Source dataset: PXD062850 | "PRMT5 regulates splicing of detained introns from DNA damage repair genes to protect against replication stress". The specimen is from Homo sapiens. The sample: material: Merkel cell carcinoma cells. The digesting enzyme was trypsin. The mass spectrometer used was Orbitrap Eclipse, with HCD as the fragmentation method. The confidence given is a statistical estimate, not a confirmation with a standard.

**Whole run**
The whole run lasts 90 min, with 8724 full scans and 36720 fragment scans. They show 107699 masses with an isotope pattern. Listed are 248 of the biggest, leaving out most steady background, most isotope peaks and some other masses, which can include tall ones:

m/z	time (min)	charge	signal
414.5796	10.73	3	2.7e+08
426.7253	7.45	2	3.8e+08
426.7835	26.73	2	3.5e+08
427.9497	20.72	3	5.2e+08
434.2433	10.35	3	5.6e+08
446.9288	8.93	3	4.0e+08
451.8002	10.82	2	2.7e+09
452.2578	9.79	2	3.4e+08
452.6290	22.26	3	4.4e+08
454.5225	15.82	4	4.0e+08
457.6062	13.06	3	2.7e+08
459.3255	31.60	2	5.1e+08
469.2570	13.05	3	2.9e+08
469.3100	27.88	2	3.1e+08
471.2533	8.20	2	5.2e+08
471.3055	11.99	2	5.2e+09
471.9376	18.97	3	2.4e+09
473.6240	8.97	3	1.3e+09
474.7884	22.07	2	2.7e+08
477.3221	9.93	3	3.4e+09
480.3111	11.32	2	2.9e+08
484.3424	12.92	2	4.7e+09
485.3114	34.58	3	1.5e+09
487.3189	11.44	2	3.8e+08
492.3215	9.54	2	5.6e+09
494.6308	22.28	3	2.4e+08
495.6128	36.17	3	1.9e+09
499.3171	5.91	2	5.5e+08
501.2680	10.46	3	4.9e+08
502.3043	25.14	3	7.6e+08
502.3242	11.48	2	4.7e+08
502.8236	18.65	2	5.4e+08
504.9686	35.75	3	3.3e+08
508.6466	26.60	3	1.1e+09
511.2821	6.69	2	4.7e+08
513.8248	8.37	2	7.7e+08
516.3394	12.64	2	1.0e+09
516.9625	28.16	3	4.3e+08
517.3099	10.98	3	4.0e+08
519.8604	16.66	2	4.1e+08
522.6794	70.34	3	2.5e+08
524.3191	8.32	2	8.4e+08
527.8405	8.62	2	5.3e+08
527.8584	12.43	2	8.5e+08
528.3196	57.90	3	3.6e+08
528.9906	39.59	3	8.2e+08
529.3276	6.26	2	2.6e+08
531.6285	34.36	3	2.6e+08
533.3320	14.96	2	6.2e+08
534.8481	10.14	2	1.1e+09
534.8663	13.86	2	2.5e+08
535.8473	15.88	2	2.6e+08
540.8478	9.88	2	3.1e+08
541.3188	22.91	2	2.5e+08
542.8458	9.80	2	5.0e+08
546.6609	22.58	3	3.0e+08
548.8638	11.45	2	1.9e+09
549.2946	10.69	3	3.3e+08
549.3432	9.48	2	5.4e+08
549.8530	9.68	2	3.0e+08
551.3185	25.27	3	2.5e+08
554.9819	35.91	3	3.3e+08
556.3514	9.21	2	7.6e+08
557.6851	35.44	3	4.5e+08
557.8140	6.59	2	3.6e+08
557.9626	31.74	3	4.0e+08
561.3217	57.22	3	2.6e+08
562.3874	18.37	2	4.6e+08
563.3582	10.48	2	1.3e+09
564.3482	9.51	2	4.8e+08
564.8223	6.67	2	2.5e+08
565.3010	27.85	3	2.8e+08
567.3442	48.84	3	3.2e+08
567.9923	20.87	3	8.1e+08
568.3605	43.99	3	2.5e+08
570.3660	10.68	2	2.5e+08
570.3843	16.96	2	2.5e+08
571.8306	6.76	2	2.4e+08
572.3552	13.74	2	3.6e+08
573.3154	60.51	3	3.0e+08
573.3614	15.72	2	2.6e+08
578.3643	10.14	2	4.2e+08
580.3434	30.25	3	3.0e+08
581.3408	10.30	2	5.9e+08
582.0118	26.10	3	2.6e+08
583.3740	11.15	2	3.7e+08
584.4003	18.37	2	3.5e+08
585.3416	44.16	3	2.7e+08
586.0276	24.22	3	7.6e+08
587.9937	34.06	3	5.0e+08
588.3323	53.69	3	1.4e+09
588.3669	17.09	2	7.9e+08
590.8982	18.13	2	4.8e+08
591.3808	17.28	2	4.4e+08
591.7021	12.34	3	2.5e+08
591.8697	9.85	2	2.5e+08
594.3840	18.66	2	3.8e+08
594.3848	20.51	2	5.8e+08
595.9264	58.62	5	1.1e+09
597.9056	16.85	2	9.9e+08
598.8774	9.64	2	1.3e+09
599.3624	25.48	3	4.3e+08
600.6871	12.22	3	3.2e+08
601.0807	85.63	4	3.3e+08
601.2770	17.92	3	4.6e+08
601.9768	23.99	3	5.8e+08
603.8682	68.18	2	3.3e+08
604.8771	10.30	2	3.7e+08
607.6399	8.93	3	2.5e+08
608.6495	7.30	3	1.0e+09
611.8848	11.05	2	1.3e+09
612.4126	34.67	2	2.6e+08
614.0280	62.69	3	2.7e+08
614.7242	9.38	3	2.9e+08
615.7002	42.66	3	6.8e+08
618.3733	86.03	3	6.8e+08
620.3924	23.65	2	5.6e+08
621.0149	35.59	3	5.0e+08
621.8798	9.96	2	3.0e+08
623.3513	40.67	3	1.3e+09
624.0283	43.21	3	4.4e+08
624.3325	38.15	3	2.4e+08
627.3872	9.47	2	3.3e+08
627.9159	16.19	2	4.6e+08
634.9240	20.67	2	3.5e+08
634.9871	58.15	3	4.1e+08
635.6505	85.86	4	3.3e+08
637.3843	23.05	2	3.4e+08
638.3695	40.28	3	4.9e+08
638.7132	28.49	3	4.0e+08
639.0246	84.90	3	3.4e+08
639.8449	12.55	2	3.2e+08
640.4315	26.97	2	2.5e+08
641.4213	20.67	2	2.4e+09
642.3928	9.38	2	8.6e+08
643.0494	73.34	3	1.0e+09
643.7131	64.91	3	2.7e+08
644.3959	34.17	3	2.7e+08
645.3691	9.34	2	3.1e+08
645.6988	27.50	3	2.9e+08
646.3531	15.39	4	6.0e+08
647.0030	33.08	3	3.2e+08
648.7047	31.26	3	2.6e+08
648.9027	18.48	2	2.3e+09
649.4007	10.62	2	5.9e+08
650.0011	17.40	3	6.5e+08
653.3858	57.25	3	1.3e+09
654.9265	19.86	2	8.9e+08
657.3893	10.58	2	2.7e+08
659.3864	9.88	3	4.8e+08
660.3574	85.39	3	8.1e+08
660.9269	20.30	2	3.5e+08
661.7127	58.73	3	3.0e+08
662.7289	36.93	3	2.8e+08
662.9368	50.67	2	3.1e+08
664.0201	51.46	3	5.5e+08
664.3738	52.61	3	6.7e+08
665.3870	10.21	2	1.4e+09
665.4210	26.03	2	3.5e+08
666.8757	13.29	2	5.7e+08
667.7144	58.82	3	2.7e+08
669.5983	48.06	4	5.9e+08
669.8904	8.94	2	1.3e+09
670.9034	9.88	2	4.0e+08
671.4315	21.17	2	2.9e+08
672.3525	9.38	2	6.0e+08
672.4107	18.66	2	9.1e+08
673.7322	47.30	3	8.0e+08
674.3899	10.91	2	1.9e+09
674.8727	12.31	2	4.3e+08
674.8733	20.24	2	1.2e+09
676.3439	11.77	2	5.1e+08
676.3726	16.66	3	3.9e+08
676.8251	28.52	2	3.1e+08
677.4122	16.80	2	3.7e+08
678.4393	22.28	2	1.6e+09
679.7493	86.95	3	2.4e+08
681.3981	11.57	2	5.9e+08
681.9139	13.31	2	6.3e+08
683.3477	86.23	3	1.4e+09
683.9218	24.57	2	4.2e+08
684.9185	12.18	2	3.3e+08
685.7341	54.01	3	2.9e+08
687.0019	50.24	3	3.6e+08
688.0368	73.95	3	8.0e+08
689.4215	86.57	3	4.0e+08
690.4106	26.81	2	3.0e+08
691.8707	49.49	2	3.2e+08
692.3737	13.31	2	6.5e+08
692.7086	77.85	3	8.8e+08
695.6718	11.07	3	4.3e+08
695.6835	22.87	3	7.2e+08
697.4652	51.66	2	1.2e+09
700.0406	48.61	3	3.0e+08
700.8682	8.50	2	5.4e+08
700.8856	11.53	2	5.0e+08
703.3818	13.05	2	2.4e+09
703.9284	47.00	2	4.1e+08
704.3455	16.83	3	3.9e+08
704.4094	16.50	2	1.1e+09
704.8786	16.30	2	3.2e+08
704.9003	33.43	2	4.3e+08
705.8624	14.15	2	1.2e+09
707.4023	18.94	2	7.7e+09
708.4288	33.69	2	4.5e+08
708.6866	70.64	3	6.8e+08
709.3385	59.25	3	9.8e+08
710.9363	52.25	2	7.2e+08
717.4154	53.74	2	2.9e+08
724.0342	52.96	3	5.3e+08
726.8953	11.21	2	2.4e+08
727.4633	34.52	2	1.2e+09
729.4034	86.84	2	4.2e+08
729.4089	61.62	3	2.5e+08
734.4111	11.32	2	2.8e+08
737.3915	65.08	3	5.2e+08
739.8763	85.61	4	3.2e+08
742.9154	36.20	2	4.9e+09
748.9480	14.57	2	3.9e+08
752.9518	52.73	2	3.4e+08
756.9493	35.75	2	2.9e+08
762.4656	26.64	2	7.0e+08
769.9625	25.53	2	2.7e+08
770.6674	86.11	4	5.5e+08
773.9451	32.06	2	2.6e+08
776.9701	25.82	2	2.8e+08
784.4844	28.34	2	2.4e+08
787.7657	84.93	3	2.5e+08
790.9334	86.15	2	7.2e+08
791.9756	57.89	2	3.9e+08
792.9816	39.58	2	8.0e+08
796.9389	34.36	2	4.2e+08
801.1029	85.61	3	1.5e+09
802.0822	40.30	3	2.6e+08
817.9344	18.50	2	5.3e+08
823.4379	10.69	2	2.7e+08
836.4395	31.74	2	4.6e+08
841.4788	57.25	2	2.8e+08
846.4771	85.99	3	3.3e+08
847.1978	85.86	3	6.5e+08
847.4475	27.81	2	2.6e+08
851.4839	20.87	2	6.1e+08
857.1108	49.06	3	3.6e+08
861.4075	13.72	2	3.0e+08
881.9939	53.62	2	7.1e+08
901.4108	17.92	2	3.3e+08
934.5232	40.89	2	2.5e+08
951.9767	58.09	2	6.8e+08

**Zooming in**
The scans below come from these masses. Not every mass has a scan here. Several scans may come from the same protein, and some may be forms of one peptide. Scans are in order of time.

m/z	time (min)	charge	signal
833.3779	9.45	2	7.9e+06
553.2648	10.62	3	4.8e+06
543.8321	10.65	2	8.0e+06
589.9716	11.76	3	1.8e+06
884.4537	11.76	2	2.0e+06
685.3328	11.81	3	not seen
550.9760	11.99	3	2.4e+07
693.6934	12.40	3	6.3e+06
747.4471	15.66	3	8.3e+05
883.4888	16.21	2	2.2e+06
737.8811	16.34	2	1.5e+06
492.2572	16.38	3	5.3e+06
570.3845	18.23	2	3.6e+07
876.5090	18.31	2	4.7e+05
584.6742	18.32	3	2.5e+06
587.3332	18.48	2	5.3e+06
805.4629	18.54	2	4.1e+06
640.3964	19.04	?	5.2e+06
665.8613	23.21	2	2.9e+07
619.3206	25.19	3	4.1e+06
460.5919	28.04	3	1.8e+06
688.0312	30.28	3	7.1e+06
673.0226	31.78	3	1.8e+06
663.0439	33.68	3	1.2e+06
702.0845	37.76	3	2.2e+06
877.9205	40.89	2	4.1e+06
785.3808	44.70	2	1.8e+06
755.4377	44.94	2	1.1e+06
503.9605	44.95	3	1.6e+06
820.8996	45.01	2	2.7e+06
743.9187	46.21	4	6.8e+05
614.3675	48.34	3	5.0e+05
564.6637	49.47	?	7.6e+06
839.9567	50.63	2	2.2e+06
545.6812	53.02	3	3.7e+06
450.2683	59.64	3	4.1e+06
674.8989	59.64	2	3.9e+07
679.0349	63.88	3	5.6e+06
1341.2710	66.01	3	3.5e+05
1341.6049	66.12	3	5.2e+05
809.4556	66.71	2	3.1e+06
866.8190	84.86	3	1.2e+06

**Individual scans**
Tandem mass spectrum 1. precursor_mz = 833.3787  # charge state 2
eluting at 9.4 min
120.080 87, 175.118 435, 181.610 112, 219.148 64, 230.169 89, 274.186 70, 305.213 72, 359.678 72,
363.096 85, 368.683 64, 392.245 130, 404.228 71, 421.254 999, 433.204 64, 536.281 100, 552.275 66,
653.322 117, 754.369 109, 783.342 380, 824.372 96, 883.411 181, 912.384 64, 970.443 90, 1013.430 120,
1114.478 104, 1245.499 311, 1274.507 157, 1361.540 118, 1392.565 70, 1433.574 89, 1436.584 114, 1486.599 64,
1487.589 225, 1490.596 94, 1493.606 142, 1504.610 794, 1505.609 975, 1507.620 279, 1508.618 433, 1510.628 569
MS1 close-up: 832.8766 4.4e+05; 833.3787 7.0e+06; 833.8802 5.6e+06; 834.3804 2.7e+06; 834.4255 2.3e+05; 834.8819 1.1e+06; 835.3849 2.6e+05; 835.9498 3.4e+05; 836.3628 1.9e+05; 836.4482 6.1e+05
Match: [TMTpro]-SC[Carbamidomethyl]TTESC[Carbamidomethyl]DFVR - confident
From: Carnitine O-palmitoyltransferase 1, liver isoform (CPT1A, P50416)
Assigned peaks:
ion	m/z
y3	421.254
y1	175.118
y6	783.342
b8	1245.499
b5	883.411
y10	1274.507
b1	392.245
y8	1013.430
b3	653.322
b4	754.369
y9	1114.478
y4	536.281
p-H2O++	824.372
b6	970.443
immonium F	120.080
int SC[Carbamidomethyl]D	363.096
whole tag	305.213
y3-NH3	404.228
y2	274.186
b9	1392.565
b2	552.275
y7	912.384

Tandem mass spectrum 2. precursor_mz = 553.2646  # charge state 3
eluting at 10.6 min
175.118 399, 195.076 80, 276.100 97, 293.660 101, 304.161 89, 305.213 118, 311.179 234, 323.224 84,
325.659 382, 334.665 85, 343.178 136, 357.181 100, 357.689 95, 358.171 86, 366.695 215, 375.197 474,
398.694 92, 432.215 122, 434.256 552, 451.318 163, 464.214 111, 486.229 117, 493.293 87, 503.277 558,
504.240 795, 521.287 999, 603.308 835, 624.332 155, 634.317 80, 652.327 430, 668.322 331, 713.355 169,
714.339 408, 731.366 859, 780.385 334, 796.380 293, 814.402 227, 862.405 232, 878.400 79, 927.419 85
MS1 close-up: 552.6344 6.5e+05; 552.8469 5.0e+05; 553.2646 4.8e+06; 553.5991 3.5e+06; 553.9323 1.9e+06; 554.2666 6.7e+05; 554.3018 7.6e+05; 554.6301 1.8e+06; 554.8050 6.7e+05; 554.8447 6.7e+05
Match: [TMTpro]-ESM[Oxidation]QMQVEAER - likely or [TMTpro]-ESMQM[Oxidation]QVEAER - unlikely
The site of the modification is ambiguous.
From: Stomatin-like protein 2, mitochondrial (STOML2, Q9UJZ1)
Assigned peaks (best match):
ion	m/z
b2	521.287
y6	731.366
y5	603.308
y4	504.240
b2-H2O	503.277
b1	434.256
y3	375.197
y6-NH3	714.339
y1	175.118
b3	668.322
b4	796.380
y7	862.405
y6-H2O	713.355
whole tag	305.213
y4-H2O	486.229
y6-H2O++	357.181
int M[Oxidation]Q	276.100
y2	304.161
a2	493.293
y3-NH3	358.171
b5	927.419

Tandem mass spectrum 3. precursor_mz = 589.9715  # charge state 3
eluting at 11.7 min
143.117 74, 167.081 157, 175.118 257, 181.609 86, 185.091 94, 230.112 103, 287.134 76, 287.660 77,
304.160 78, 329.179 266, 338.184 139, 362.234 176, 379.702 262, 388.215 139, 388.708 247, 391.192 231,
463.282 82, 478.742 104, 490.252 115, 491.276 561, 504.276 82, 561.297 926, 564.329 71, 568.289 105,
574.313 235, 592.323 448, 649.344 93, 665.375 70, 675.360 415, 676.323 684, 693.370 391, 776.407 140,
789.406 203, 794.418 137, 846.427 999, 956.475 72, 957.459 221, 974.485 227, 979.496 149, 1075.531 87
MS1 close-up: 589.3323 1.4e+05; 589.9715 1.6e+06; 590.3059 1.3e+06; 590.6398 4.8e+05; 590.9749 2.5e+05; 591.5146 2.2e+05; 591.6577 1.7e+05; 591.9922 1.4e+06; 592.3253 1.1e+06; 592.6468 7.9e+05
Match: [TMTpro]-GETTTQGLDGLSER - confident
From: Fructose-bisphosphate aldolase A (ALDOA, P04075) (or a close relative)
Assigned peaks:
ion	m/z
y8	846.427
y5	561.297
y6	676.323
b2	491.276
b3	592.323
b4-H2O	675.360
b4	693.370
y1	175.118
b3-H2O	574.313
y3	391.192
y9	974.485
y9-NH3	957.459
y7	789.406
b1	362.234
b7	979.496
b5-H2O	776.407
b5	794.418
y9-H2O++	478.742
int TQ	230.112
y10	1075.531
a2	463.282
y4	504.276
y2	304.160
y2-NH3	287.134
y9-H2O	956.475
a3	564.329
a4	665.375

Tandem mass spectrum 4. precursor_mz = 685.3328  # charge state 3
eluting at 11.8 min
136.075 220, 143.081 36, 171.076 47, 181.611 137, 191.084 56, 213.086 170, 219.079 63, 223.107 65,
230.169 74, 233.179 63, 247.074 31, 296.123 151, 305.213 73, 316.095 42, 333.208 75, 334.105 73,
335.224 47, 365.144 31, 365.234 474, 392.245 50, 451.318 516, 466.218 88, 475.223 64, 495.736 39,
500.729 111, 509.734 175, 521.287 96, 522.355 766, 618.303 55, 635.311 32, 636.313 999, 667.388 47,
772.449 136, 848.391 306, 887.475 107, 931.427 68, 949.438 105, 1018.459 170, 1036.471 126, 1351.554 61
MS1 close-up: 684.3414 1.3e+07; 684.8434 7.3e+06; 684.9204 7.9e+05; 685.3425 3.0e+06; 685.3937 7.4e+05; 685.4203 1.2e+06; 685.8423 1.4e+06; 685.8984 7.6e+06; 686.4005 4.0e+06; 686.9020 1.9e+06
Match: [TMTpro]-SEDPDTSMDSYAK[TMTpro] - confident
From: Carnitine O-palmitoyltransferase 1, liver isoform (CPT1A, P50416)
Assigned peaks:
ion	m/z
b3	636.313
y2	522.355
y1	451.318
b5	848.391
immonium Y	136.075
int DP	213.086
b7-H2O	1018.459
y4	772.449
b7	1036.471
y5	887.475
b6	949.438
b2	521.287
whole tag	305.213
int SMD	334.105
b6-H2O	931.427
int SM	219.079
b10-H2O	1351.554
int SM-CO	191.084
b3-H2O	618.303
b1	392.245
int SMD-H2O	316.095
int MD	247.074

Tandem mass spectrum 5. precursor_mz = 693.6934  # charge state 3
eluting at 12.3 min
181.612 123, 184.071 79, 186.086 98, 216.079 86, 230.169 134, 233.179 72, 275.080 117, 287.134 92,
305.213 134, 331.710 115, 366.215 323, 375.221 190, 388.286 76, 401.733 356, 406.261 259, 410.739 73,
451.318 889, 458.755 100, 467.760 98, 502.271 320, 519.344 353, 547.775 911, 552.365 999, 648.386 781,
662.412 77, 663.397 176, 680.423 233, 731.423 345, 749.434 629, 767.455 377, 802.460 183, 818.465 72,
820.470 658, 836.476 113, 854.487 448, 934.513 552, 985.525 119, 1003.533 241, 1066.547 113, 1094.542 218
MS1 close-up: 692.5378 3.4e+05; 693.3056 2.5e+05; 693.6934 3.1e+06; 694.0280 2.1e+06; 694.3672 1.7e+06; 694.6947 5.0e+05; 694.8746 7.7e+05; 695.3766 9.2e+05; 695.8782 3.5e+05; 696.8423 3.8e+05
Match: [TMTpro]-TLETANC[Carbamidomethyl]MSSQTK[TMTpro] - confident
From: Carnitine O-palmitoyltransferase 1, liver isoform (CPT1A, P50416)
Assigned peaks:
ion	m/z
y2	552.365
y1	451.318
b3	648.386
b5	820.470
b4	749.434
b6	934.513
y5	854.487
y4	767.455
b2	519.344
b4-H2O	731.423
b1	406.261
y3	680.423
b7	1094.542
b5-H2O	802.460
y3-NH3	663.397
whole tag	305.213
y6	985.525
int NC[Carbamidomethyl]	275.080
y3-H2O++	331.710
y5-H2O	836.476
a7	1066.547
int AN	186.086
int TAN	287.134
y3-H2O	662.412

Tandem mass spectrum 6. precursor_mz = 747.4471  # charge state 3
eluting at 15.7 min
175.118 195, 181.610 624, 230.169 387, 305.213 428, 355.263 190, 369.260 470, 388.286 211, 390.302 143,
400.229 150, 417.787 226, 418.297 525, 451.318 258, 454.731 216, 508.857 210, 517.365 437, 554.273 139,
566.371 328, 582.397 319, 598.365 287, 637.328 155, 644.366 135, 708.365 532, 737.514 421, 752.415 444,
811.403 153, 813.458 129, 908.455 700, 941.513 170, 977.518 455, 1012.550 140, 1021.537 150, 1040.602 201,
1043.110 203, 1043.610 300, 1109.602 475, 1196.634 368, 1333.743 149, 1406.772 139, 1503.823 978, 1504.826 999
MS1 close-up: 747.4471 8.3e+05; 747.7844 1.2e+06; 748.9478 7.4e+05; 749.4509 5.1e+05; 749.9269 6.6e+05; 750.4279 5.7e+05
Match: [TMTpro]-K[TMTpro]PPLSPAQTNPVVQR - confident
From: MICAL-like protein 2 (MICALL2, Q8IY33)
Assigned peaks:
ion	m/z
y14 13C	1504.826
y14	1503.823
y10	1109.602
b1++	369.260
y14++	752.415
whole tag	305.213
b1	737.514
y11	1196.634
b5++	566.371
y5	598.365
b2++	417.787
y1	175.118
y8	941.513
y9	1012.550
y13	1406.772
y7	813.458

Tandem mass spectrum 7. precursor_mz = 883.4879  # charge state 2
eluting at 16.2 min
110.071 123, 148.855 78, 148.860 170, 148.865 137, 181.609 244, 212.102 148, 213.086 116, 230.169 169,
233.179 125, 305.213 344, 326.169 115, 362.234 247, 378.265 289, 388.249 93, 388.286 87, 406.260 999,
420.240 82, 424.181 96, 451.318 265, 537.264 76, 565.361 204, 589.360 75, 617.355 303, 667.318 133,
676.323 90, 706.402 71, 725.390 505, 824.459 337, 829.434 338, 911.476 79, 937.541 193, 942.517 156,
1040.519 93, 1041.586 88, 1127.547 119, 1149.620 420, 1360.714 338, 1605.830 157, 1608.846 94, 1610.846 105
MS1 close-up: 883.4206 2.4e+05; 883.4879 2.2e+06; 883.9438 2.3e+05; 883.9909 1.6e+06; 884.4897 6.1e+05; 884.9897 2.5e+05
Match: [TMTpro]-TPNPDIVC[Carbamidomethyl]NK[TMTpro] - confident
From: Mitochondrial tRNA-specific 2-thiouridylase 1 (TRMU, O75648)
Assigned peaks:
ion	m/z
b1	406.260
y3	725.390
y7	1149.620
whole tag	305.213
y9	1360.714
b5	829.434
y4	824.459
b3	617.355
a1	378.265
y1	451.318
y2	565.361
y5	937.541
b6	942.517
int PN	212.102
int PD	213.086
int PDI	326.169
int PNPD	424.181
b7	1041.586
int PNPDI	537.264
a3	589.360

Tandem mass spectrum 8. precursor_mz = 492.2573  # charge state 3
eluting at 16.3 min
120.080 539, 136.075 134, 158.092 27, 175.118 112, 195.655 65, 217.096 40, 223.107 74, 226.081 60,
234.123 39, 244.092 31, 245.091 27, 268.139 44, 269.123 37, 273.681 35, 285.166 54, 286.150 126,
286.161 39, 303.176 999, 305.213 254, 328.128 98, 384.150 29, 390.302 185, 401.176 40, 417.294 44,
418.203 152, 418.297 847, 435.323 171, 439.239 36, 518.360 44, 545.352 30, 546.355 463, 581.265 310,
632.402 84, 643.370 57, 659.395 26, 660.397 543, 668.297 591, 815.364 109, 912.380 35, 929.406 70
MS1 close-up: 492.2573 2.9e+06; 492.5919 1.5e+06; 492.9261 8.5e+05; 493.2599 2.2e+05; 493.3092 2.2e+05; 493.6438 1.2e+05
Match: [TMTpro]-LQNFSYDQR - confident
From: RNA-binding protein 12 (RBM12, Q9NTZ6)
Assigned peaks:
ion	m/z
y2	303.176
b1	418.297
y5	668.297
b3	660.397
immonium F	120.080
b2	546.355
y4	581.265
whole tag	305.213
a1	390.302
y3	418.203
immonium Y	136.075
y2-NH3	286.150
y1	175.118
y6	815.364
a3	632.402
y7	929.406
b3-NH3	643.370
y2-H2O	285.166
a2	518.360
y3-NH3	401.176
y7-NH3	912.380
int DQ	244.092
y1-NH3	158.092

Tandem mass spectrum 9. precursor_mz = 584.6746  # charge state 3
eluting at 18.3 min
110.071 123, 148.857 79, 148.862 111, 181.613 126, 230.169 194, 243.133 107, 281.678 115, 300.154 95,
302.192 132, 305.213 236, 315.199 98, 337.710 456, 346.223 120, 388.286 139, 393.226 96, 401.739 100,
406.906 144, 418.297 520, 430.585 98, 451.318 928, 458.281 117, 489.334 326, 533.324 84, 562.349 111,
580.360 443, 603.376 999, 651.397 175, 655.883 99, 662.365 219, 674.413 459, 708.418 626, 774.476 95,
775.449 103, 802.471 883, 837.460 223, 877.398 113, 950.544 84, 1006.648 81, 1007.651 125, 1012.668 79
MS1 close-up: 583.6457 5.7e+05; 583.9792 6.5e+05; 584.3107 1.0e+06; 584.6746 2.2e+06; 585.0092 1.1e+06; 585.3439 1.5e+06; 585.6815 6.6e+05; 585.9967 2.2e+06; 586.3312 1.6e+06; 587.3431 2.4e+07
Match: [TMTpro]-LANAQLEGAEK[TMTpro] - confident
From: Protein Daple (CCDC88C, Q9P219)
Assigned peaks:
ion	m/z
b3	603.376
y1	451.318
b5	802.471
y4	708.418
b1	418.297
b4	674.413
y2	580.360
b2	489.334
whole tag	305.213
y5	837.460
y3	651.397
y2-H2O++	281.678
y2-H2O	562.349
int LE	243.133
int LEG	300.154
a5	774.476
y6	950.544

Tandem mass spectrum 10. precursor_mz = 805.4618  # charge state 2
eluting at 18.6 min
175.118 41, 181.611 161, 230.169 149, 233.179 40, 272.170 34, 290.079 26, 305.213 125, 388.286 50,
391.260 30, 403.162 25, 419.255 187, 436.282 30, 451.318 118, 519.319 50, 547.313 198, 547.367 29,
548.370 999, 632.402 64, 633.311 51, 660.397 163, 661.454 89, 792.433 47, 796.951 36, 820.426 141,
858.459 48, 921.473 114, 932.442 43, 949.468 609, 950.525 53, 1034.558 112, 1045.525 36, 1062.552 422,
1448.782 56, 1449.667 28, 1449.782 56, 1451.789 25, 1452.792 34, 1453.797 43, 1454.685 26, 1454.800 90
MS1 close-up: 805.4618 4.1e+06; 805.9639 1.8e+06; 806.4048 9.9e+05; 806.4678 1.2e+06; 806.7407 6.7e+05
Match: [TMTpro]-NQLC[Carbamidomethyl]EIPK[TMTpro] - confident
From: Leucine-rich repeat-containing protein 40 (LRRC40, Q9H9A6)
Assigned peaks:
ion	m/z
y2	548.370
b5	949.468
b6	1062.552
b2	547.313
b1	419.255
b3	660.397
b4	820.426
whole tag	305.213
y1	451.318
a5	921.473
a6	1034.558
y3	661.454
a3	632.402
y5	950.525
a2	519.319
a4	792.433
b5-NH3	932.442
p-NH3++	796.951
b6-NH3	1045.525
a1	391.260
int C[Carbamidomethyl]E	290.079
int LC[Carbamidomethyl]E	403.162

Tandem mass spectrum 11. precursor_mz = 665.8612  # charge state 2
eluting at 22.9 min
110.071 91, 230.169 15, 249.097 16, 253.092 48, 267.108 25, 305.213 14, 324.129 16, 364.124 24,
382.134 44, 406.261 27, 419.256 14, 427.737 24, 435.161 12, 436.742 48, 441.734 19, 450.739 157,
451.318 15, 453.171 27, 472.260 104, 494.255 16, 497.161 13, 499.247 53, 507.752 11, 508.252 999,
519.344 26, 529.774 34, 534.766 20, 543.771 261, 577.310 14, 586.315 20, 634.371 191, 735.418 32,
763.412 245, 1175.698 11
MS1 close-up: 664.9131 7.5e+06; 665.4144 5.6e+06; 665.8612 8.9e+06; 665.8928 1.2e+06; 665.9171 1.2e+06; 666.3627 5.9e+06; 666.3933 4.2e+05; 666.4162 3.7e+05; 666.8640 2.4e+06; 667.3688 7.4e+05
Match: [TMTpro]-TIDEHDAII - confident
From: Porimin (TMEM123, Q8N131)
Assigned peaks:
ion	m/z
b6++	508.252
b7++	543.771
b4	763.412
b3	634.371
b5++	450.739
immonium H	110.071
b6-H2O++	499.247
int HD	253.092
int DEH	382.134
a4	735.418
b1	406.261
int EHDA	453.171
b2	519.344
int EH	267.108
int DEH-H2O	364.124
b7-H2O++	534.766
b5-H2O++	441.734
int HDA	324.129
int EH-H2O	249.097
whole tag	305.213
int DEHD	497.161

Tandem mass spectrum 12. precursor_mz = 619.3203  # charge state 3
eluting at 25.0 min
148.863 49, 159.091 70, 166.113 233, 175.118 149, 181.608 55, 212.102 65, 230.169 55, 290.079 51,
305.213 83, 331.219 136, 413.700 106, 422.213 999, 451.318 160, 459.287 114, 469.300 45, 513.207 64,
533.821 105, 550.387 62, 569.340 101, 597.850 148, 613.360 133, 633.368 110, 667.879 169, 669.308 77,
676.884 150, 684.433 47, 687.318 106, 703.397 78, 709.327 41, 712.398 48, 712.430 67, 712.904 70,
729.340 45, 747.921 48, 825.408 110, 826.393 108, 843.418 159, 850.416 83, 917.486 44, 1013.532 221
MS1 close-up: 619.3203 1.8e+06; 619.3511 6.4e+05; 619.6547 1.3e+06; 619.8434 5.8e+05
Match: [TMTpro]-PGPGVWDPNWDRR - confident
From: Serine/threonine-protein phosphatase PGAM5, mitochondrial (PGAM5, Q96HS1)
Assigned peaks:
ion	m/z
y6++	422.213
y2++	166.113
b7	1013.532
y6	843.418
y1	175.118
y2	331.219
b4	613.360
b2	459.287
y6-H2O	825.408
y6-NH3	826.393
y6-NH3++	413.700
whole tag	305.213
int PNWDR	669.308
immonium W	159.091
b5	712.430
int PN	212.102
int WDPN	513.207
a5	684.433
y5-NH3	729.340

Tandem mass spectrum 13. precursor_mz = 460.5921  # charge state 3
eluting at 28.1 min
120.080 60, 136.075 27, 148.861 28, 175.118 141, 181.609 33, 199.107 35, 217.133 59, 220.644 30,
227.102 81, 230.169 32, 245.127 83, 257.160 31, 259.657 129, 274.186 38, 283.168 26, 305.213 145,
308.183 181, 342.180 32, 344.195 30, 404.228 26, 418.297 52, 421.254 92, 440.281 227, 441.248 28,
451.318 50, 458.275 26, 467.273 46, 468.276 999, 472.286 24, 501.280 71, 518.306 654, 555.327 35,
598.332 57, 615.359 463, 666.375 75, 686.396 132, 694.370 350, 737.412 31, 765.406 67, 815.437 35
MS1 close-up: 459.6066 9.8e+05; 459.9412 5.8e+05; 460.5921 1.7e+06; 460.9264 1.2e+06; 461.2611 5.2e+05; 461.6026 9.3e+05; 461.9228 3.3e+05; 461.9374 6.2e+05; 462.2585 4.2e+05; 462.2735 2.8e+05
Match: [TMTpro]-YPEAPPFVR - confident
From: Ubiquitin-conjugating enzyme E2 variant 1 (UBE2V1, Q13404)
Assigned peaks:
ion	m/z
b1	468.276
y4	518.306
y5	615.359
b3	694.370
a1	440.281
y5++	308.183
whole tag	305.213
y1	175.118
y6	686.396
y4++	259.657
y3	421.254
int PF	245.127
int PE	227.102
a3	666.375
y4-NH3	501.280
b4	765.406
immonium F	120.080
int PF-CO	217.133
y5-NH3	598.332
y2	274.186
int PE-CO	199.107
y7	815.437
int PPF	342.180
a4	737.412
y2-NH3	257.160
int PFV	344.195
int PPFV	441.248
immonium Y	136.075
y3-NH3	404.228

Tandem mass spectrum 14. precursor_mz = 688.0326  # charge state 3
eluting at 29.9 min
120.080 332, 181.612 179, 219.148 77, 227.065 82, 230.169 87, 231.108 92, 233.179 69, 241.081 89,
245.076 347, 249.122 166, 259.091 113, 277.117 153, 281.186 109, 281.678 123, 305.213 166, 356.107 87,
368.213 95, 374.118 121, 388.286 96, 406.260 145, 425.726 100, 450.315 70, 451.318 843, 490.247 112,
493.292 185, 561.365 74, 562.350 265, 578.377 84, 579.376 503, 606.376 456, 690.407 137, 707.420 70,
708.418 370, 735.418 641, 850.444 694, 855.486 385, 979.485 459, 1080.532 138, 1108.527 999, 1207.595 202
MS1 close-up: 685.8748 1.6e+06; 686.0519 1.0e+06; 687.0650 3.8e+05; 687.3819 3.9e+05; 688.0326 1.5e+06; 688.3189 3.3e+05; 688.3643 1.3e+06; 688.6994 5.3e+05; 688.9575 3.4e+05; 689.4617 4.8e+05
Match: [TMTpro]-TSLEDEEVFEQK[TMTpro] - confident
From: Mitochondrial tRNA-specific 2-thiouridylase 1 (TRMU, O75648)
Assigned peaks:
ion	m/z
b7	1108.527
y1	451.318
b5	850.444
b4	735.418
y2	579.376
b6	979.485
b3	606.376
y4	855.486
y3	708.418
int ED	245.076
immonium F	120.080
y2-NH3	562.350
b8	1207.595
b2	493.292
int FE-CO	249.122
whole tag	305.213
int FE	277.117
b1	406.260
a7	1080.532
y3-H2O	690.407
y2-NH3++	281.678
int EDE	374.118
int EE	259.091
int EE-H2O	241.081
int EDE-H2O	356.107
a3	578.377
int ED-H2O	227.065
y2-H2O	561.365
a4	707.420

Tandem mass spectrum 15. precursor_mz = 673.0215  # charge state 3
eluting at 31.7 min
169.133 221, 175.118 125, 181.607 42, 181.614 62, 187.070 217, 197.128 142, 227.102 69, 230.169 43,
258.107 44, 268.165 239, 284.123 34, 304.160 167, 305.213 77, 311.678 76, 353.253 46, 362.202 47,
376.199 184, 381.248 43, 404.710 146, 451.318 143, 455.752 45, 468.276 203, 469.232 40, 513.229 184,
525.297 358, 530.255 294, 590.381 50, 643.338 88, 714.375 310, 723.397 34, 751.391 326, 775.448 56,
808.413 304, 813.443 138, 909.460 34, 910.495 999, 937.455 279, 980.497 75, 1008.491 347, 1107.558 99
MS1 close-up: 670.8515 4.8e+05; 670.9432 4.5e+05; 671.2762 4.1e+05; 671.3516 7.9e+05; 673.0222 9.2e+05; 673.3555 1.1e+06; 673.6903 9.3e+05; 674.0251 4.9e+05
Match: [TMTpro]-YGPEGEAVPVAIPEER - confident
From: DNA polymerase subunit gamma-1 (POLG, P54098)
Assigned peaks:
ion	m/z
y8	910.495
b2	525.297
b7	1008.491
b4	751.391
y6	714.375
b5	808.413
y4	530.255
b6	937.455
int AVP	268.165
int VP-CO	169.133
int EG	187.070
b1	468.276
y4-NH3	513.229
y2	304.160
int VP	197.128
y7	813.443
y1	175.118
b8	1107.558
y5	643.338
whole tag	305.213
a7	980.497
int PE	227.102
y8++	455.752
int GEA	258.107
int PVAI	381.248
a4	723.397
a6	909.460
int GPE	284.123

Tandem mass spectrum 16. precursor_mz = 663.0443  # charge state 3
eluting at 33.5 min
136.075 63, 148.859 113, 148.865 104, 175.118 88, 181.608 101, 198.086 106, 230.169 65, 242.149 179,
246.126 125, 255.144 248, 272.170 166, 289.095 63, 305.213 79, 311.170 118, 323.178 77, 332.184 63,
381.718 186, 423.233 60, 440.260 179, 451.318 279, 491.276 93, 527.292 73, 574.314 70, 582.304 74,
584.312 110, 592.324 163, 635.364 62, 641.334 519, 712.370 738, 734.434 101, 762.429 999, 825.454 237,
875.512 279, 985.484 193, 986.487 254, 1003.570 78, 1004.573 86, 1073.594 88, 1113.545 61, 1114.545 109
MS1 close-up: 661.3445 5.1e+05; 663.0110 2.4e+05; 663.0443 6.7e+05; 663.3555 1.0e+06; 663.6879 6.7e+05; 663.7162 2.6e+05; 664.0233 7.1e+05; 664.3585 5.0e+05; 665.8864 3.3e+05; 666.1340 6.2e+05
Match: [TMTpro]-GITNTLEESSSLK[TMTpro] - possible
From: DNA excision repair protein ERCC-5 (ERCC5, P28715), if the peptide is right
Assigned peaks:
ion	m/z
y1	451.318
whole tag	305.213

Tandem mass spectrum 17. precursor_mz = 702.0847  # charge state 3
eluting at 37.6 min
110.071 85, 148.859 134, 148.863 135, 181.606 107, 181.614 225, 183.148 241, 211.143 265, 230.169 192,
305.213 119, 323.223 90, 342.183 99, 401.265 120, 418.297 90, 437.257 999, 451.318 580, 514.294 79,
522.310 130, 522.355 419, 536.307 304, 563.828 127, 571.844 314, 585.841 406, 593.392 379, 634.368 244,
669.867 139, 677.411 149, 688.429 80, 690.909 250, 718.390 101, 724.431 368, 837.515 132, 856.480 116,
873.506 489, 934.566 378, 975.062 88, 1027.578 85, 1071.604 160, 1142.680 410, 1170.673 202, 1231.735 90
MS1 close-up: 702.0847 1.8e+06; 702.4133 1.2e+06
Match: [TMTpro]-LRPSDPTVPLMAAK[TMTpro] - confident
From: Tetratricopeptide repeat protein 7A (TTC7A, Q9ULT0)
Assigned peaks:
ion	m/z
b5++	437.257
y1	451.318
b5	873.506
y2	522.355
a8	1142.680
b8++	585.841
y3	593.392
y6	934.566
y4	724.431
b7++	536.307
int PL	211.143
b10++	690.909
b9++	634.368
int PL-CO	183.148
b8	1170.673
b7	1071.604
y5	837.515
whole tag	305.213
b5-NH3	856.480
int PLM	342.183
b1	418.297
y9	1231.735

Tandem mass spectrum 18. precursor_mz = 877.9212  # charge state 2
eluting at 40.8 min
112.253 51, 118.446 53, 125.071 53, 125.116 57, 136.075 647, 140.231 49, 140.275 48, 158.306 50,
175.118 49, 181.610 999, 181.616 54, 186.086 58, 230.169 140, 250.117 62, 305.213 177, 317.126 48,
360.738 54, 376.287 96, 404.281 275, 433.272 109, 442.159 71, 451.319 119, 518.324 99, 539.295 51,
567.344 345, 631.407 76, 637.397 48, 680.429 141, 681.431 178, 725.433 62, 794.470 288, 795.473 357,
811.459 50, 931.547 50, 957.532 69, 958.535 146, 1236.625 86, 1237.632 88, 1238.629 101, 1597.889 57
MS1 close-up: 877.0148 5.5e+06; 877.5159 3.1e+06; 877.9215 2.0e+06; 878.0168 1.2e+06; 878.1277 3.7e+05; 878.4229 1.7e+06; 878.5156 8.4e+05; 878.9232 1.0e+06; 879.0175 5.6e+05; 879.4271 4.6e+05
Match: [TMTpro]-VYINYYDMNAAN - likely
From: Macrophage migration inhibitory factor (MIF, P14174), if the peptide is right
Assigned peaks:
ion	m/z
immonium Y	136.075
b2	567.344
b4	794.470
b1	404.281
whole tag	305.213
b3	680.429
a1	376.287
int YYD	442.159
b5	957.532
y2-H2O	186.086
int MNA	317.126

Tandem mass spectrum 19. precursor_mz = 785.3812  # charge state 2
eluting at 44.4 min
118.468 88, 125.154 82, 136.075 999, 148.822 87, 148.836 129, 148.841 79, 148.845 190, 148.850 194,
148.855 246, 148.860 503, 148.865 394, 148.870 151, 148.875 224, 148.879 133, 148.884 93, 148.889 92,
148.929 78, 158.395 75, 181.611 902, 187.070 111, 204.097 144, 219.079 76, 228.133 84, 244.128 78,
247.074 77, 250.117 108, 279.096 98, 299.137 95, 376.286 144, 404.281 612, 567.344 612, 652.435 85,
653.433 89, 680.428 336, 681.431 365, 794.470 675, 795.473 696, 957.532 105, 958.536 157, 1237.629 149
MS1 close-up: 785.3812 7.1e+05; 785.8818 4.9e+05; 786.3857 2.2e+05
Match: [TMTpro]-VYINYYDMNA - confident
From: Macrophage migration inhibitory factor (MIF, P14174)
Assigned peaks:
ion	m/z
immonium Y	136.075
b4 13C	795.473
b4	794.470
b1	404.281
b2	567.344
b3	680.428
a1	376.286
y2	204.097
y2-NH3	187.070
b5	957.532
a3	652.435

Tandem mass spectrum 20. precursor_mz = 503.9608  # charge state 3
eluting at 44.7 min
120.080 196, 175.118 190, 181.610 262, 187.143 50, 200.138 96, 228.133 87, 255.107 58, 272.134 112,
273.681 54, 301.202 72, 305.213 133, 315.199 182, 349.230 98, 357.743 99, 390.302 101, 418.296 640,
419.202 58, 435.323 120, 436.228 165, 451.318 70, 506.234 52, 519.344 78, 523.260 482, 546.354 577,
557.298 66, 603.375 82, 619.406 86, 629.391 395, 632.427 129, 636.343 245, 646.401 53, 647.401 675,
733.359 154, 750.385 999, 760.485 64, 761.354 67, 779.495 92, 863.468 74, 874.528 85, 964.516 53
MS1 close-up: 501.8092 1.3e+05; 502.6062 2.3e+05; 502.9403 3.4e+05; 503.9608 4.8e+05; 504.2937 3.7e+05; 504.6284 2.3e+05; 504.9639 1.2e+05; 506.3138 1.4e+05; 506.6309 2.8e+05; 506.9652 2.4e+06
Match: [TMTpro]-LQTINLSFNR - confident
From: Leucine-rich repeat-containing protein 40 (LRRC40, Q9H9A6)
Assigned peaks:
ion	m/z
y6	750.385
b3	647.401
b1	418.296
b2	546.354
y4	523.260
b3-H2O	629.391
y5	636.343
immonium F	120.080
y1	175.118
y3	436.228
y6-NH3	733.359
whole tag	305.213
y2-NH3	272.134
a1	390.302
int IN-CO	200.138
int IN	228.133
a3	619.406
b5	874.528
y7	863.468
b4	760.485
y3-NH3	419.202
y8	964.516
y4-NH3	506.234

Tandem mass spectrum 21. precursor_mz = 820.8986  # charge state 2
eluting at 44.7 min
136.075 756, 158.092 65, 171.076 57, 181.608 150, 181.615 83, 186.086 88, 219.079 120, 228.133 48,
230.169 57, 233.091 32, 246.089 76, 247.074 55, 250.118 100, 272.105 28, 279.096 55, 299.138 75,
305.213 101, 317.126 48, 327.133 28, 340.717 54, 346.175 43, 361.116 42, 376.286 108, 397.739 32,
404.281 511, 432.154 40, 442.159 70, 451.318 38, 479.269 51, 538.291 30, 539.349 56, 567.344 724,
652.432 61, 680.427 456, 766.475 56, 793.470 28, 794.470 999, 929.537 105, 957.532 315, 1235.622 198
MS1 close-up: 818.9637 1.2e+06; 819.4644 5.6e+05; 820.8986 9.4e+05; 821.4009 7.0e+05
Compared with scan 19, the neutral mass is about 71.03 Da heavier. The peaks in common include that scan's b1, b2, b3, b4 and b5.
Match: [TMTpro]-VYINYYDMNAA - confident
From: Macrophage migration inhibitory factor (MIF, P14174)
Assigned peaks:
ion	m/z
b4	794.470
immonium Y	136.075
b2	567.344
b1	404.281
b3	680.427
b5	957.532
b7	1235.622
int DM-CO	219.079
a1	376.286
a5	929.537
whole tag	305.213
int NA	186.086
int MN	246.089
int YY-CO	299.138
int YYD	442.159
int NA-CO	158.092
a3	652.432
a4	766.475
a2	539.349
int DM	247.074
int YD	279.096
int IN	228.133
int MNA	317.126
int DMN	361.116
int DMNA	432.154
int YY	327.133

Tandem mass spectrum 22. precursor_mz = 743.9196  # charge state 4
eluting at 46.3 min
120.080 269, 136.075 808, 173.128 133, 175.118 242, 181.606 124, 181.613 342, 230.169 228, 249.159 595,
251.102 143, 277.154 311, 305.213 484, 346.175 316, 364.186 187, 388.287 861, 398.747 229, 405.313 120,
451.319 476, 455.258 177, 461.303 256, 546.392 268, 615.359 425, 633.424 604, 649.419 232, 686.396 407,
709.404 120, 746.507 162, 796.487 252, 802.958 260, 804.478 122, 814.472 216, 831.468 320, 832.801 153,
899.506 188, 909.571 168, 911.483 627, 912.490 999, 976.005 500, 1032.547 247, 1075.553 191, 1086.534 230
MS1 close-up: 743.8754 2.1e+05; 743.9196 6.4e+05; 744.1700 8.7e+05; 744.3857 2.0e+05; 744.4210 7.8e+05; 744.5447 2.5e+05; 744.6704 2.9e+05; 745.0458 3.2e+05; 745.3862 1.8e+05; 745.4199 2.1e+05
Relative to scan 13, the neutral mass is about 1592.89 Da heavier. Recurring here: scan 13's y1, y5 and y6.
Match: IYSLK[TMTpro]IEC[Carbamidomethyl]GPK[TMTpro]YPEAPPFVR - confident
From: Ubiquitin-conjugating enzyme E2 variant 1 (UBE2V1, Q13404)
Assigned peaks:
ion	m/z
y8	912.490
immonium Y	136.075
y13++	911.483
int SLK[TMTpro]	633.424
a2	249.159
y14++	976.005
whole tag	305.213
y5	615.359
y6	686.396
y12++	831.468
b3-H2O	346.175
b2	277.154
immonium F	120.080
int LK[TMTpro]	546.392
y11++	802.958
int YSLK[TMTpro]	796.487
y15++	1032.547
y1	175.118
y9	1075.553
y18+++	899.506
b3	364.186
b5	909.571
int SLK[TMTpro]I	746.507
y16+++	832.801
int YS	251.102

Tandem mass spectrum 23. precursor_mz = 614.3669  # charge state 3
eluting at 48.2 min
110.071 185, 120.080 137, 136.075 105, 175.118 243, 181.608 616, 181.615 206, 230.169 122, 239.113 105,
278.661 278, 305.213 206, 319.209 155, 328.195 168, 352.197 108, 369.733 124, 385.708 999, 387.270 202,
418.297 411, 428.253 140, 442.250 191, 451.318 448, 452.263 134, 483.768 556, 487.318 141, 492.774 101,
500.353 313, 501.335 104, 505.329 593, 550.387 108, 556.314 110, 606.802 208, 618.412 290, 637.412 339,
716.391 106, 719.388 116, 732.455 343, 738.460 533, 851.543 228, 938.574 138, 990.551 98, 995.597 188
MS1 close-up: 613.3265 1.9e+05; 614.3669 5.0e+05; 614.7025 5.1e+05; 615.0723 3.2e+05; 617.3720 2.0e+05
Match: [TMTpro]-LSLNNGSITHLVIR - confident
From: Serine/threonine-protein phosphatase PGAM5, mitochondrial (PGAM5, Q96HS1)
Assigned peaks:
ion	m/z
b2	505.329
y6	738.460
b1	418.297
b4	732.455
y5	637.412
y4	500.353
b3	618.412
y1	175.118
y7	851.543
whole tag	305.213
y3	387.270
y9	995.597
immonium H	110.071
y5++	319.209
b2-H2O	487.318
y8	938.574
y6++	369.733
int ITH	352.197
int TH	239.113
b7	990.551

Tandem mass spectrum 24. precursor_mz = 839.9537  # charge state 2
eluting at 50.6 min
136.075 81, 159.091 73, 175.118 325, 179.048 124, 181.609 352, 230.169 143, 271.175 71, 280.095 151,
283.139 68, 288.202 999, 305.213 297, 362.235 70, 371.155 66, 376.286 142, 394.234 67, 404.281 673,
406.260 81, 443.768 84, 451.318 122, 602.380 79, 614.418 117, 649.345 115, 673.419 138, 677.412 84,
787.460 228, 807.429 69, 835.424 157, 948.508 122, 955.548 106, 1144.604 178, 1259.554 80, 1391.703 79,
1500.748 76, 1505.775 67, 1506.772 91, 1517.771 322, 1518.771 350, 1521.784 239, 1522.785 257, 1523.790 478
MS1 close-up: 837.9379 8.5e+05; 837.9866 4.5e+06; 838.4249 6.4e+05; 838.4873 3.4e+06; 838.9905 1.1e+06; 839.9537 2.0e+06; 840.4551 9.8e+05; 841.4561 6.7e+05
Match: [TMTpro]-TEGGWISLQDLR - confident
From: DNA polymerase subunit gamma-1 (POLG, P54098)
Assigned peaks:
ion	m/z
y2	288.202
y1	175.118
whole tag	305.213
y10	1144.604
b5	835.424
b6	948.508
b4	649.345
b1	406.260
b10	1391.703
immonium W	159.091
y2-NH3	271.175
a5	807.429

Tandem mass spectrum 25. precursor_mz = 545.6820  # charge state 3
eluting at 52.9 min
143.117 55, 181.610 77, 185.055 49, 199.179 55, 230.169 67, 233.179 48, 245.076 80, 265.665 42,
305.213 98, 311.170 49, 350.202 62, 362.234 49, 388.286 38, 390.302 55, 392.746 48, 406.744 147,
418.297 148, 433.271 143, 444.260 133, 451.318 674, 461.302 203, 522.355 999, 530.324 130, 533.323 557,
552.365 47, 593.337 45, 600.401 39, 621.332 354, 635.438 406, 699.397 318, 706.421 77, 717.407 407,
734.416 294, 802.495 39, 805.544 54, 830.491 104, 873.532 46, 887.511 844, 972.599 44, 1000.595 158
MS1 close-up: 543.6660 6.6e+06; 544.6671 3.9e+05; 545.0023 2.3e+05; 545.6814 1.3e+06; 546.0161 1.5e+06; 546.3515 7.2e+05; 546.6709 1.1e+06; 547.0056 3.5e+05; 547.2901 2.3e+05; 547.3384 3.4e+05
Match: [TMTpro]-IDPSLGIIAK[TMTpro] - confident
From: Carnitine O-palmitoyltransferase 1, liver isoform (CPT1A, P50416)
Assigned peaks:
ion	m/z
y2	522.355
b6	887.511
y1	451.318
b2	533.323
b4	717.407
y3	635.438
b4-H2O	699.397
b7	1000.595
b1	418.297
b5	830.491
whole tag	305.213
a1	390.302
y5	805.544
a7	972.599
a5	802.495

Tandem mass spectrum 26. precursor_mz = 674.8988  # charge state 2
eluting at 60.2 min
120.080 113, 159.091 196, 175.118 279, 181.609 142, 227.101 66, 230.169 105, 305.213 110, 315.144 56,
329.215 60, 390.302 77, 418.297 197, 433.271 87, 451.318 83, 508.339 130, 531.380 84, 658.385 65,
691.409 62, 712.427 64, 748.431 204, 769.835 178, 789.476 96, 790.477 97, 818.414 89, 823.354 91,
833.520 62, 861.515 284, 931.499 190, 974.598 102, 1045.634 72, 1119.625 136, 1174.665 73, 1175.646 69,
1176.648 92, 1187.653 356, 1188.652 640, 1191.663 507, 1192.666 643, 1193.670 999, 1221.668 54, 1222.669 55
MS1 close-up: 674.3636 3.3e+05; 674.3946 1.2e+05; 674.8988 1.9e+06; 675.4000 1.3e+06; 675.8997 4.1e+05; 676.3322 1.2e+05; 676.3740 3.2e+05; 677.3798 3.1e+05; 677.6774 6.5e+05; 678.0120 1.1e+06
Match: [TMTpro]-LLC[Carbamidomethyl]GLLAER - confident
From: Macrophage migration inhibitory factor (MIF, P14174)
Assigned peaks:
ion	m/z
b5	861.515
y1	175.118
b4	748.431
b1	418.297
y8	931.499
whole tag	305.213
b6	974.598
y7	818.414
b2	531.380
a1	390.302
b7	1045.634
y6	658.385
a5	833.520
b3	691.409

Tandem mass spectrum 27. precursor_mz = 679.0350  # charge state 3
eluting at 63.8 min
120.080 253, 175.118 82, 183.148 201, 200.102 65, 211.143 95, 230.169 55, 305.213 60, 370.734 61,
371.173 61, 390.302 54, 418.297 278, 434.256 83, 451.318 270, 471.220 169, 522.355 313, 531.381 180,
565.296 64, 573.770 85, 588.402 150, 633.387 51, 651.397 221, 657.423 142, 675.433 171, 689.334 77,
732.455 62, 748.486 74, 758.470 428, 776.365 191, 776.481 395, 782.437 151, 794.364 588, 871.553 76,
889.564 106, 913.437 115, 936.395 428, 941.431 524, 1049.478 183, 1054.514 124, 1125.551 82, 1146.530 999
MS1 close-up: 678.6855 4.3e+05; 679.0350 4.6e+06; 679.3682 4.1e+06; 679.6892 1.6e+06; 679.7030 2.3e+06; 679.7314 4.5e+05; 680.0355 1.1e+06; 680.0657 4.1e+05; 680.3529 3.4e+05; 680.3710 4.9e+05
Match: [TMTpro]-LLGSTIPLC[Carbamidomethyl]SAQWER - confident
From: Carnitine O-palmitoyltransferase 1, liver isoform (CPT1A, P50416)
Assigned peaks:
ion	m/z
y9	1146.530
y7	936.395
b5-H2O	758.470
b5	776.481
b1	418.297
int IP-CO	183.148
y6	776.365
y8	1049.478
b2	531.381
b4	675.433
b3	588.402
b4-H2O	657.423
b6	889.564
int IP	211.143
y9++	573.770
y1	175.118
y5	689.334
b6-H2O	871.553
a5	748.486
int AQ	200.102
int PLC[Carbamidomethyl]	371.173
whole tag	305.213
a1	390.302

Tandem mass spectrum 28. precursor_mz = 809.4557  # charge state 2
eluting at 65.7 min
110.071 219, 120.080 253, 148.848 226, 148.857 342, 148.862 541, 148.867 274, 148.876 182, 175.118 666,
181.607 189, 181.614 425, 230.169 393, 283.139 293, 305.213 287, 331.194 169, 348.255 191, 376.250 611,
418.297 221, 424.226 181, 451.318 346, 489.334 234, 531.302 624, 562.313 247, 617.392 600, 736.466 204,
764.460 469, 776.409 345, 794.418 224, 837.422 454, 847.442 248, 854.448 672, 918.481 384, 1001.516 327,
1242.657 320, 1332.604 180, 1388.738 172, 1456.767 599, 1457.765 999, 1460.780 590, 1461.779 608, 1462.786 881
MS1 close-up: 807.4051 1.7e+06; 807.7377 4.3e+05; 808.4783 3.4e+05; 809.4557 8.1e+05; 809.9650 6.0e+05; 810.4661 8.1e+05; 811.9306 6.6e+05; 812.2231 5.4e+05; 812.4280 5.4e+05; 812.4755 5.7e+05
Match: [TMTpro]-ALQFPPEGWLR - confident
From: Serine/threonine-protein phosphatase PGAM5, mitochondrial (PGAM5, Q96HS1)
Assigned peaks:
ion	m/z
y7	854.448
y1	175.118
y4	531.302
b1	376.250
b3	617.392
b4	764.460
y7-NH3	837.422
y8	1001.516
y10	1242.657
whole tag	305.213
immonium F	120.080
b2	489.334
a4	736.466
a1	348.255

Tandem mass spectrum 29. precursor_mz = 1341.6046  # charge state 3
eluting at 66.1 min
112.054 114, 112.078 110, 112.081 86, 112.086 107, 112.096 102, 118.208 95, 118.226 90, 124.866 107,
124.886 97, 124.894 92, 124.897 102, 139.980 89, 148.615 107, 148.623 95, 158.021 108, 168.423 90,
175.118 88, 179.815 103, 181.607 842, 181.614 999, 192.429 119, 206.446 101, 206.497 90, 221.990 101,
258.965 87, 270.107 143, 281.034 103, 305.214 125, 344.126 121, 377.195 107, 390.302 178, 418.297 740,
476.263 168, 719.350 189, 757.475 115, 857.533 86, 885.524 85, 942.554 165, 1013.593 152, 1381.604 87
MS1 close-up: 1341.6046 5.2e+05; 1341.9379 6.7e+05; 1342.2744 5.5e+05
Match: [TMTpro]-LPIEGAGAPGDPMDQEDLGPC[Carbamidomethyl]SEEEEFQQDVMAR as its M+1 isotope - probable
From: DNA polymerase subunit gamma-1 (POLG, P54098)
Assigned peaks:
ion	m/z
b1	418.297
y6	719.350
a1	390.302
y4	476.263
b7	942.554
b8	1013.593
int PGD	270.107
whole tag	305.214
int DPM	344.126
b4	757.475
y3	377.195
immonium R-NH3	112.086
y1	175.118
y11	1381.604

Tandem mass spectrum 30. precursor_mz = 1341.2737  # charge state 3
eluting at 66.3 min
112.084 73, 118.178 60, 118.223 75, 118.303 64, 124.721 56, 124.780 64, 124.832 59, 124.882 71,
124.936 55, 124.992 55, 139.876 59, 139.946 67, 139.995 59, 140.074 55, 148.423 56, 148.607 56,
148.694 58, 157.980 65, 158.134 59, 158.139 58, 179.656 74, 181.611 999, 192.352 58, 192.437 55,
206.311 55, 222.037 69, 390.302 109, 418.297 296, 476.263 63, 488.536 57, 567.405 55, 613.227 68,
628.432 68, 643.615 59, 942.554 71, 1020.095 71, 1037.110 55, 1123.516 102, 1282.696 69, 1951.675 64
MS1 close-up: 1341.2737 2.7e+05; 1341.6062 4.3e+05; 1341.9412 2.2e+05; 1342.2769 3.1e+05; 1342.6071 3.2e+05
Match: [TMTpro]-LPIEGAGAPGDPMDQEDLGPC[Carbamidomethyl]SEEEEFQQDVMAR - possible
From: DNA polymerase subunit gamma-1 (POLG, P54098), if the peptide is right
Assigned peaks:
ion	m/z
b1	418.297
a1	390.302
y9	1123.516
b7	942.554
b11	1282.696
int PGDPMD	613.227
b3	628.432
y4	476.263

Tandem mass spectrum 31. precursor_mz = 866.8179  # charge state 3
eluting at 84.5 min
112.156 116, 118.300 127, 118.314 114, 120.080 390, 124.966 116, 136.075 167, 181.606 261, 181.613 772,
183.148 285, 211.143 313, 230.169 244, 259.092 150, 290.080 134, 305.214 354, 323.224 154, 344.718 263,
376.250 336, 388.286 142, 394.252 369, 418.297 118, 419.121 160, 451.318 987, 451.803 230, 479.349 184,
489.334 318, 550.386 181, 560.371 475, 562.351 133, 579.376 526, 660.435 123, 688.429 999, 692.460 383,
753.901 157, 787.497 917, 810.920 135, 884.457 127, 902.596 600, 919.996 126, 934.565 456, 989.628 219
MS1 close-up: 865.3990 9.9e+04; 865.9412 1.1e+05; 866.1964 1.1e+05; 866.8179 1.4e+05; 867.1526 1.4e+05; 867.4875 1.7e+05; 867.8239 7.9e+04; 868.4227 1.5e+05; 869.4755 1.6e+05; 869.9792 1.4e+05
Match: [TMTpro]-ALAQVFC[Carbamidomethyl]EESGLSPLLQK[TMTpro] - confident
From: Sec1 family domain-containing protein 2 (SCFD2, Q8WU76)
Assigned peaks:
ion	m/z
b4	688.429
y1	451.318
b5	787.497
y5	902.596
y2	579.376
b3	560.371
b6	934.565
immonium F	120.080
y3	692.460
whole tag	305.214
b1	376.250
b2	489.334
int PL	211.143
int PL-CO	183.148
y5++	451.803
y6	989.628
int C[Carbamidomethyl]EE	419.121
int EE	259.092
int C[Carbamidomethyl]E	290.080
y2-NH3	562.351
a4	660.435

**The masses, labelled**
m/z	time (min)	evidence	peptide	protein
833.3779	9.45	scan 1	[TMTpro]-SC[Carbamidomethyl]TTESC[Carbamidomethyl]DFVR	CPT1A
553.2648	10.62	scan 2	[TMTpro]-ESM[Oxidation]QMQVEAER (site uncertain)	STOML2
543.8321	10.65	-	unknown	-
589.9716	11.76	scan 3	[TMTpro]-GETTTQGLDGLSER	ALDOA (or a close relative)
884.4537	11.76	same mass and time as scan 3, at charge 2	[TMTpro]-GETTTQGLDGLSER	ALDOA (or a close relative)
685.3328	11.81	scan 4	[TMTpro]-SEDPDTSMDSYAK[TMTpro]	CPT1A
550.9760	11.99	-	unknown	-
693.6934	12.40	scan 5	[TMTpro]-TLETANC[Carbamidomethyl]MSSQTK[TMTpro]	CPT1A
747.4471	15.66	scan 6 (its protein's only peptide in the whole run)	[TMTpro]-K[TMTpro]PPLSPAQTNPVVQR	MICALL2 (rests on one peptide)
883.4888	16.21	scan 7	[TMTpro]-TPNPDIVC[Carbamidomethyl]NK[TMTpro]	TRMU
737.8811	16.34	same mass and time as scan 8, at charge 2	[TMTpro]-LQNFSYDQR	RBM12
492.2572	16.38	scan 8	[TMTpro]-LQNFSYDQR	RBM12
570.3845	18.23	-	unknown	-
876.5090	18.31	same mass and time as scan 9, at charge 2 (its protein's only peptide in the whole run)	[TMTpro]-LANAQLEGAEK[TMTpro]	CCDC88C (rests on one peptide)
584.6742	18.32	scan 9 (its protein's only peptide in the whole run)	[TMTpro]-LANAQLEGAEK[TMTpro]	CCDC88C (rests on one peptide)
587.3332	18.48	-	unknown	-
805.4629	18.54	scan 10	[TMTpro]-NQLC[Carbamidomethyl]EIPK[TMTpro]	LRRC40
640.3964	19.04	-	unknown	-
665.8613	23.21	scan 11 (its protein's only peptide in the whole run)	[TMTpro]-TIDEHDAII	TMEM123 (rests on one peptide)
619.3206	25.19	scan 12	[TMTpro]-PGPGVWDPNWDRR	PGAM5
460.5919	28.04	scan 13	[TMTpro]-YPEAPPFVR	UBE2V1
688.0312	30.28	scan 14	[TMTpro]-TSLEDEEVFEQK[TMTpro]	TRMU
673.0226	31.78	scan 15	[TMTpro]-YGPEGEAVPVAIPEER	POLG
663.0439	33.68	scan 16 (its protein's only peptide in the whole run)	[TMTpro]-GITNTLEESSSLK[TMTpro] (uncertain)	ERCC5, if the peptide is right (rests on one peptide)
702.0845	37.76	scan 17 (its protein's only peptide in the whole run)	[TMTpro]-LRPSDPTVPLMAAK[TMTpro]	TTC7A (rests on one peptide)
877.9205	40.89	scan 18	[TMTpro]-VYINYYDMNAAN (uncertain)	MIF, if the peptide is right
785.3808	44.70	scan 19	[TMTpro]-VYINYYDMNA	MIF
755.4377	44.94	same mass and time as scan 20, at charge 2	[TMTpro]-LQTINLSFNR	LRRC40
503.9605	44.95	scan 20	[TMTpro]-LQTINLSFNR	LRRC40
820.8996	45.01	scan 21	[TMTpro]-VYINYYDMNAA	MIF
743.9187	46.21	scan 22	IYSLK[TMTpro]IEC[Carbamidomethyl]GPK[TMTpro]YPEAPPFVR	UBE2V1
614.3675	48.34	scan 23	[TMTpro]-LSLNNGSITHLVIR	PGAM5
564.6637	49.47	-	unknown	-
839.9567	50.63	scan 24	[TMTpro]-TEGGWISLQDLR	POLG
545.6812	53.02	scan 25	[TMTpro]-IDPSLGIIAK[TMTpro]	CPT1A
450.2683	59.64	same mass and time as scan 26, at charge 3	[TMTpro]-LLC[Carbamidomethyl]GLLAER	MIF
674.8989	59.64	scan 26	[TMTpro]-LLC[Carbamidomethyl]GLLAER	MIF
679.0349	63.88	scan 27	[TMTpro]-LLGSTIPLC[Carbamidomethyl]SAQWER	CPT1A
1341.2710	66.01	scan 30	[TMTpro]-LPIEGAGAPGDPMDQEDLGPC[Carbamidomethyl]SEEEEFQQDVMAR (uncertain)	POLG, if the peptide is right
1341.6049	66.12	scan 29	[TMTpro]-LPIEGAGAPGDPMDQEDLGPC[Carbamidomethyl]SEEEEFQQDVMAR as its M+1 isotope	POLG
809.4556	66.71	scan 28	[TMTpro]-ALQFPPEGWLR	PGAM5
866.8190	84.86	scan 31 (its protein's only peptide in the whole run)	[TMTpro]-ALAQVFC[Carbamidomethyl]EESGLSPLLQK[TMTpro]	SCFD2 (rests on one peptide)

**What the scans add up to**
- Scans 1, 4, 5, 25 and 27: 5 peptides of Carnitine O-palmitoyltransferase 1, liver isoform (CPT1A, P50416). These scans cover residues 77-86, 90-102, 296-310, 429-441 and 607-617 of its 773 residues.
- Scans 7 and 14: 2 peptides of Mitochondrial tRNA-specific 2-thiouridylase 1 (TRMU, O75648). These scans cover residues 94-103 and 131-142 of its 421 residues.
- Scans 10 and 20: 2 peptides of Leucine-rich repeat-containing protein 40 (LRRC40, Q9H9A6). These scans cover residues 435-442 and 497-506 of its 602 residues.
- Scans 12, 23 and 28: 3 peptides of Serine/threonine-protein phosphatase PGAM5, mitochondrial (PGAM5, Q96HS1). These scans cover residues 53-65 and 241-265 of its 289 residues.
- Scans 13 and 22: 2 peptides of Ubiquitin-conjugating enzyme E2 variant 1 (UBE2V1, Q13404). These scans cover residues 64-83 of its 147 residues.
- Scans 15, 24 and 29: 3 peptides of DNA polymerase subunit gamma-1 (POLG, P54098). These scans cover residues 178-193, 513-546 and 1015-1026 of its 1239 residues. Scan 30 may belong here too.
- Scans 19, 21 and 26: 3 peptides of Macrophage migration inhibitory factor (MIF, P14174). These scans cover residues 79-87 and 95-105 of its 115 residues. Scan 18 may belong here too.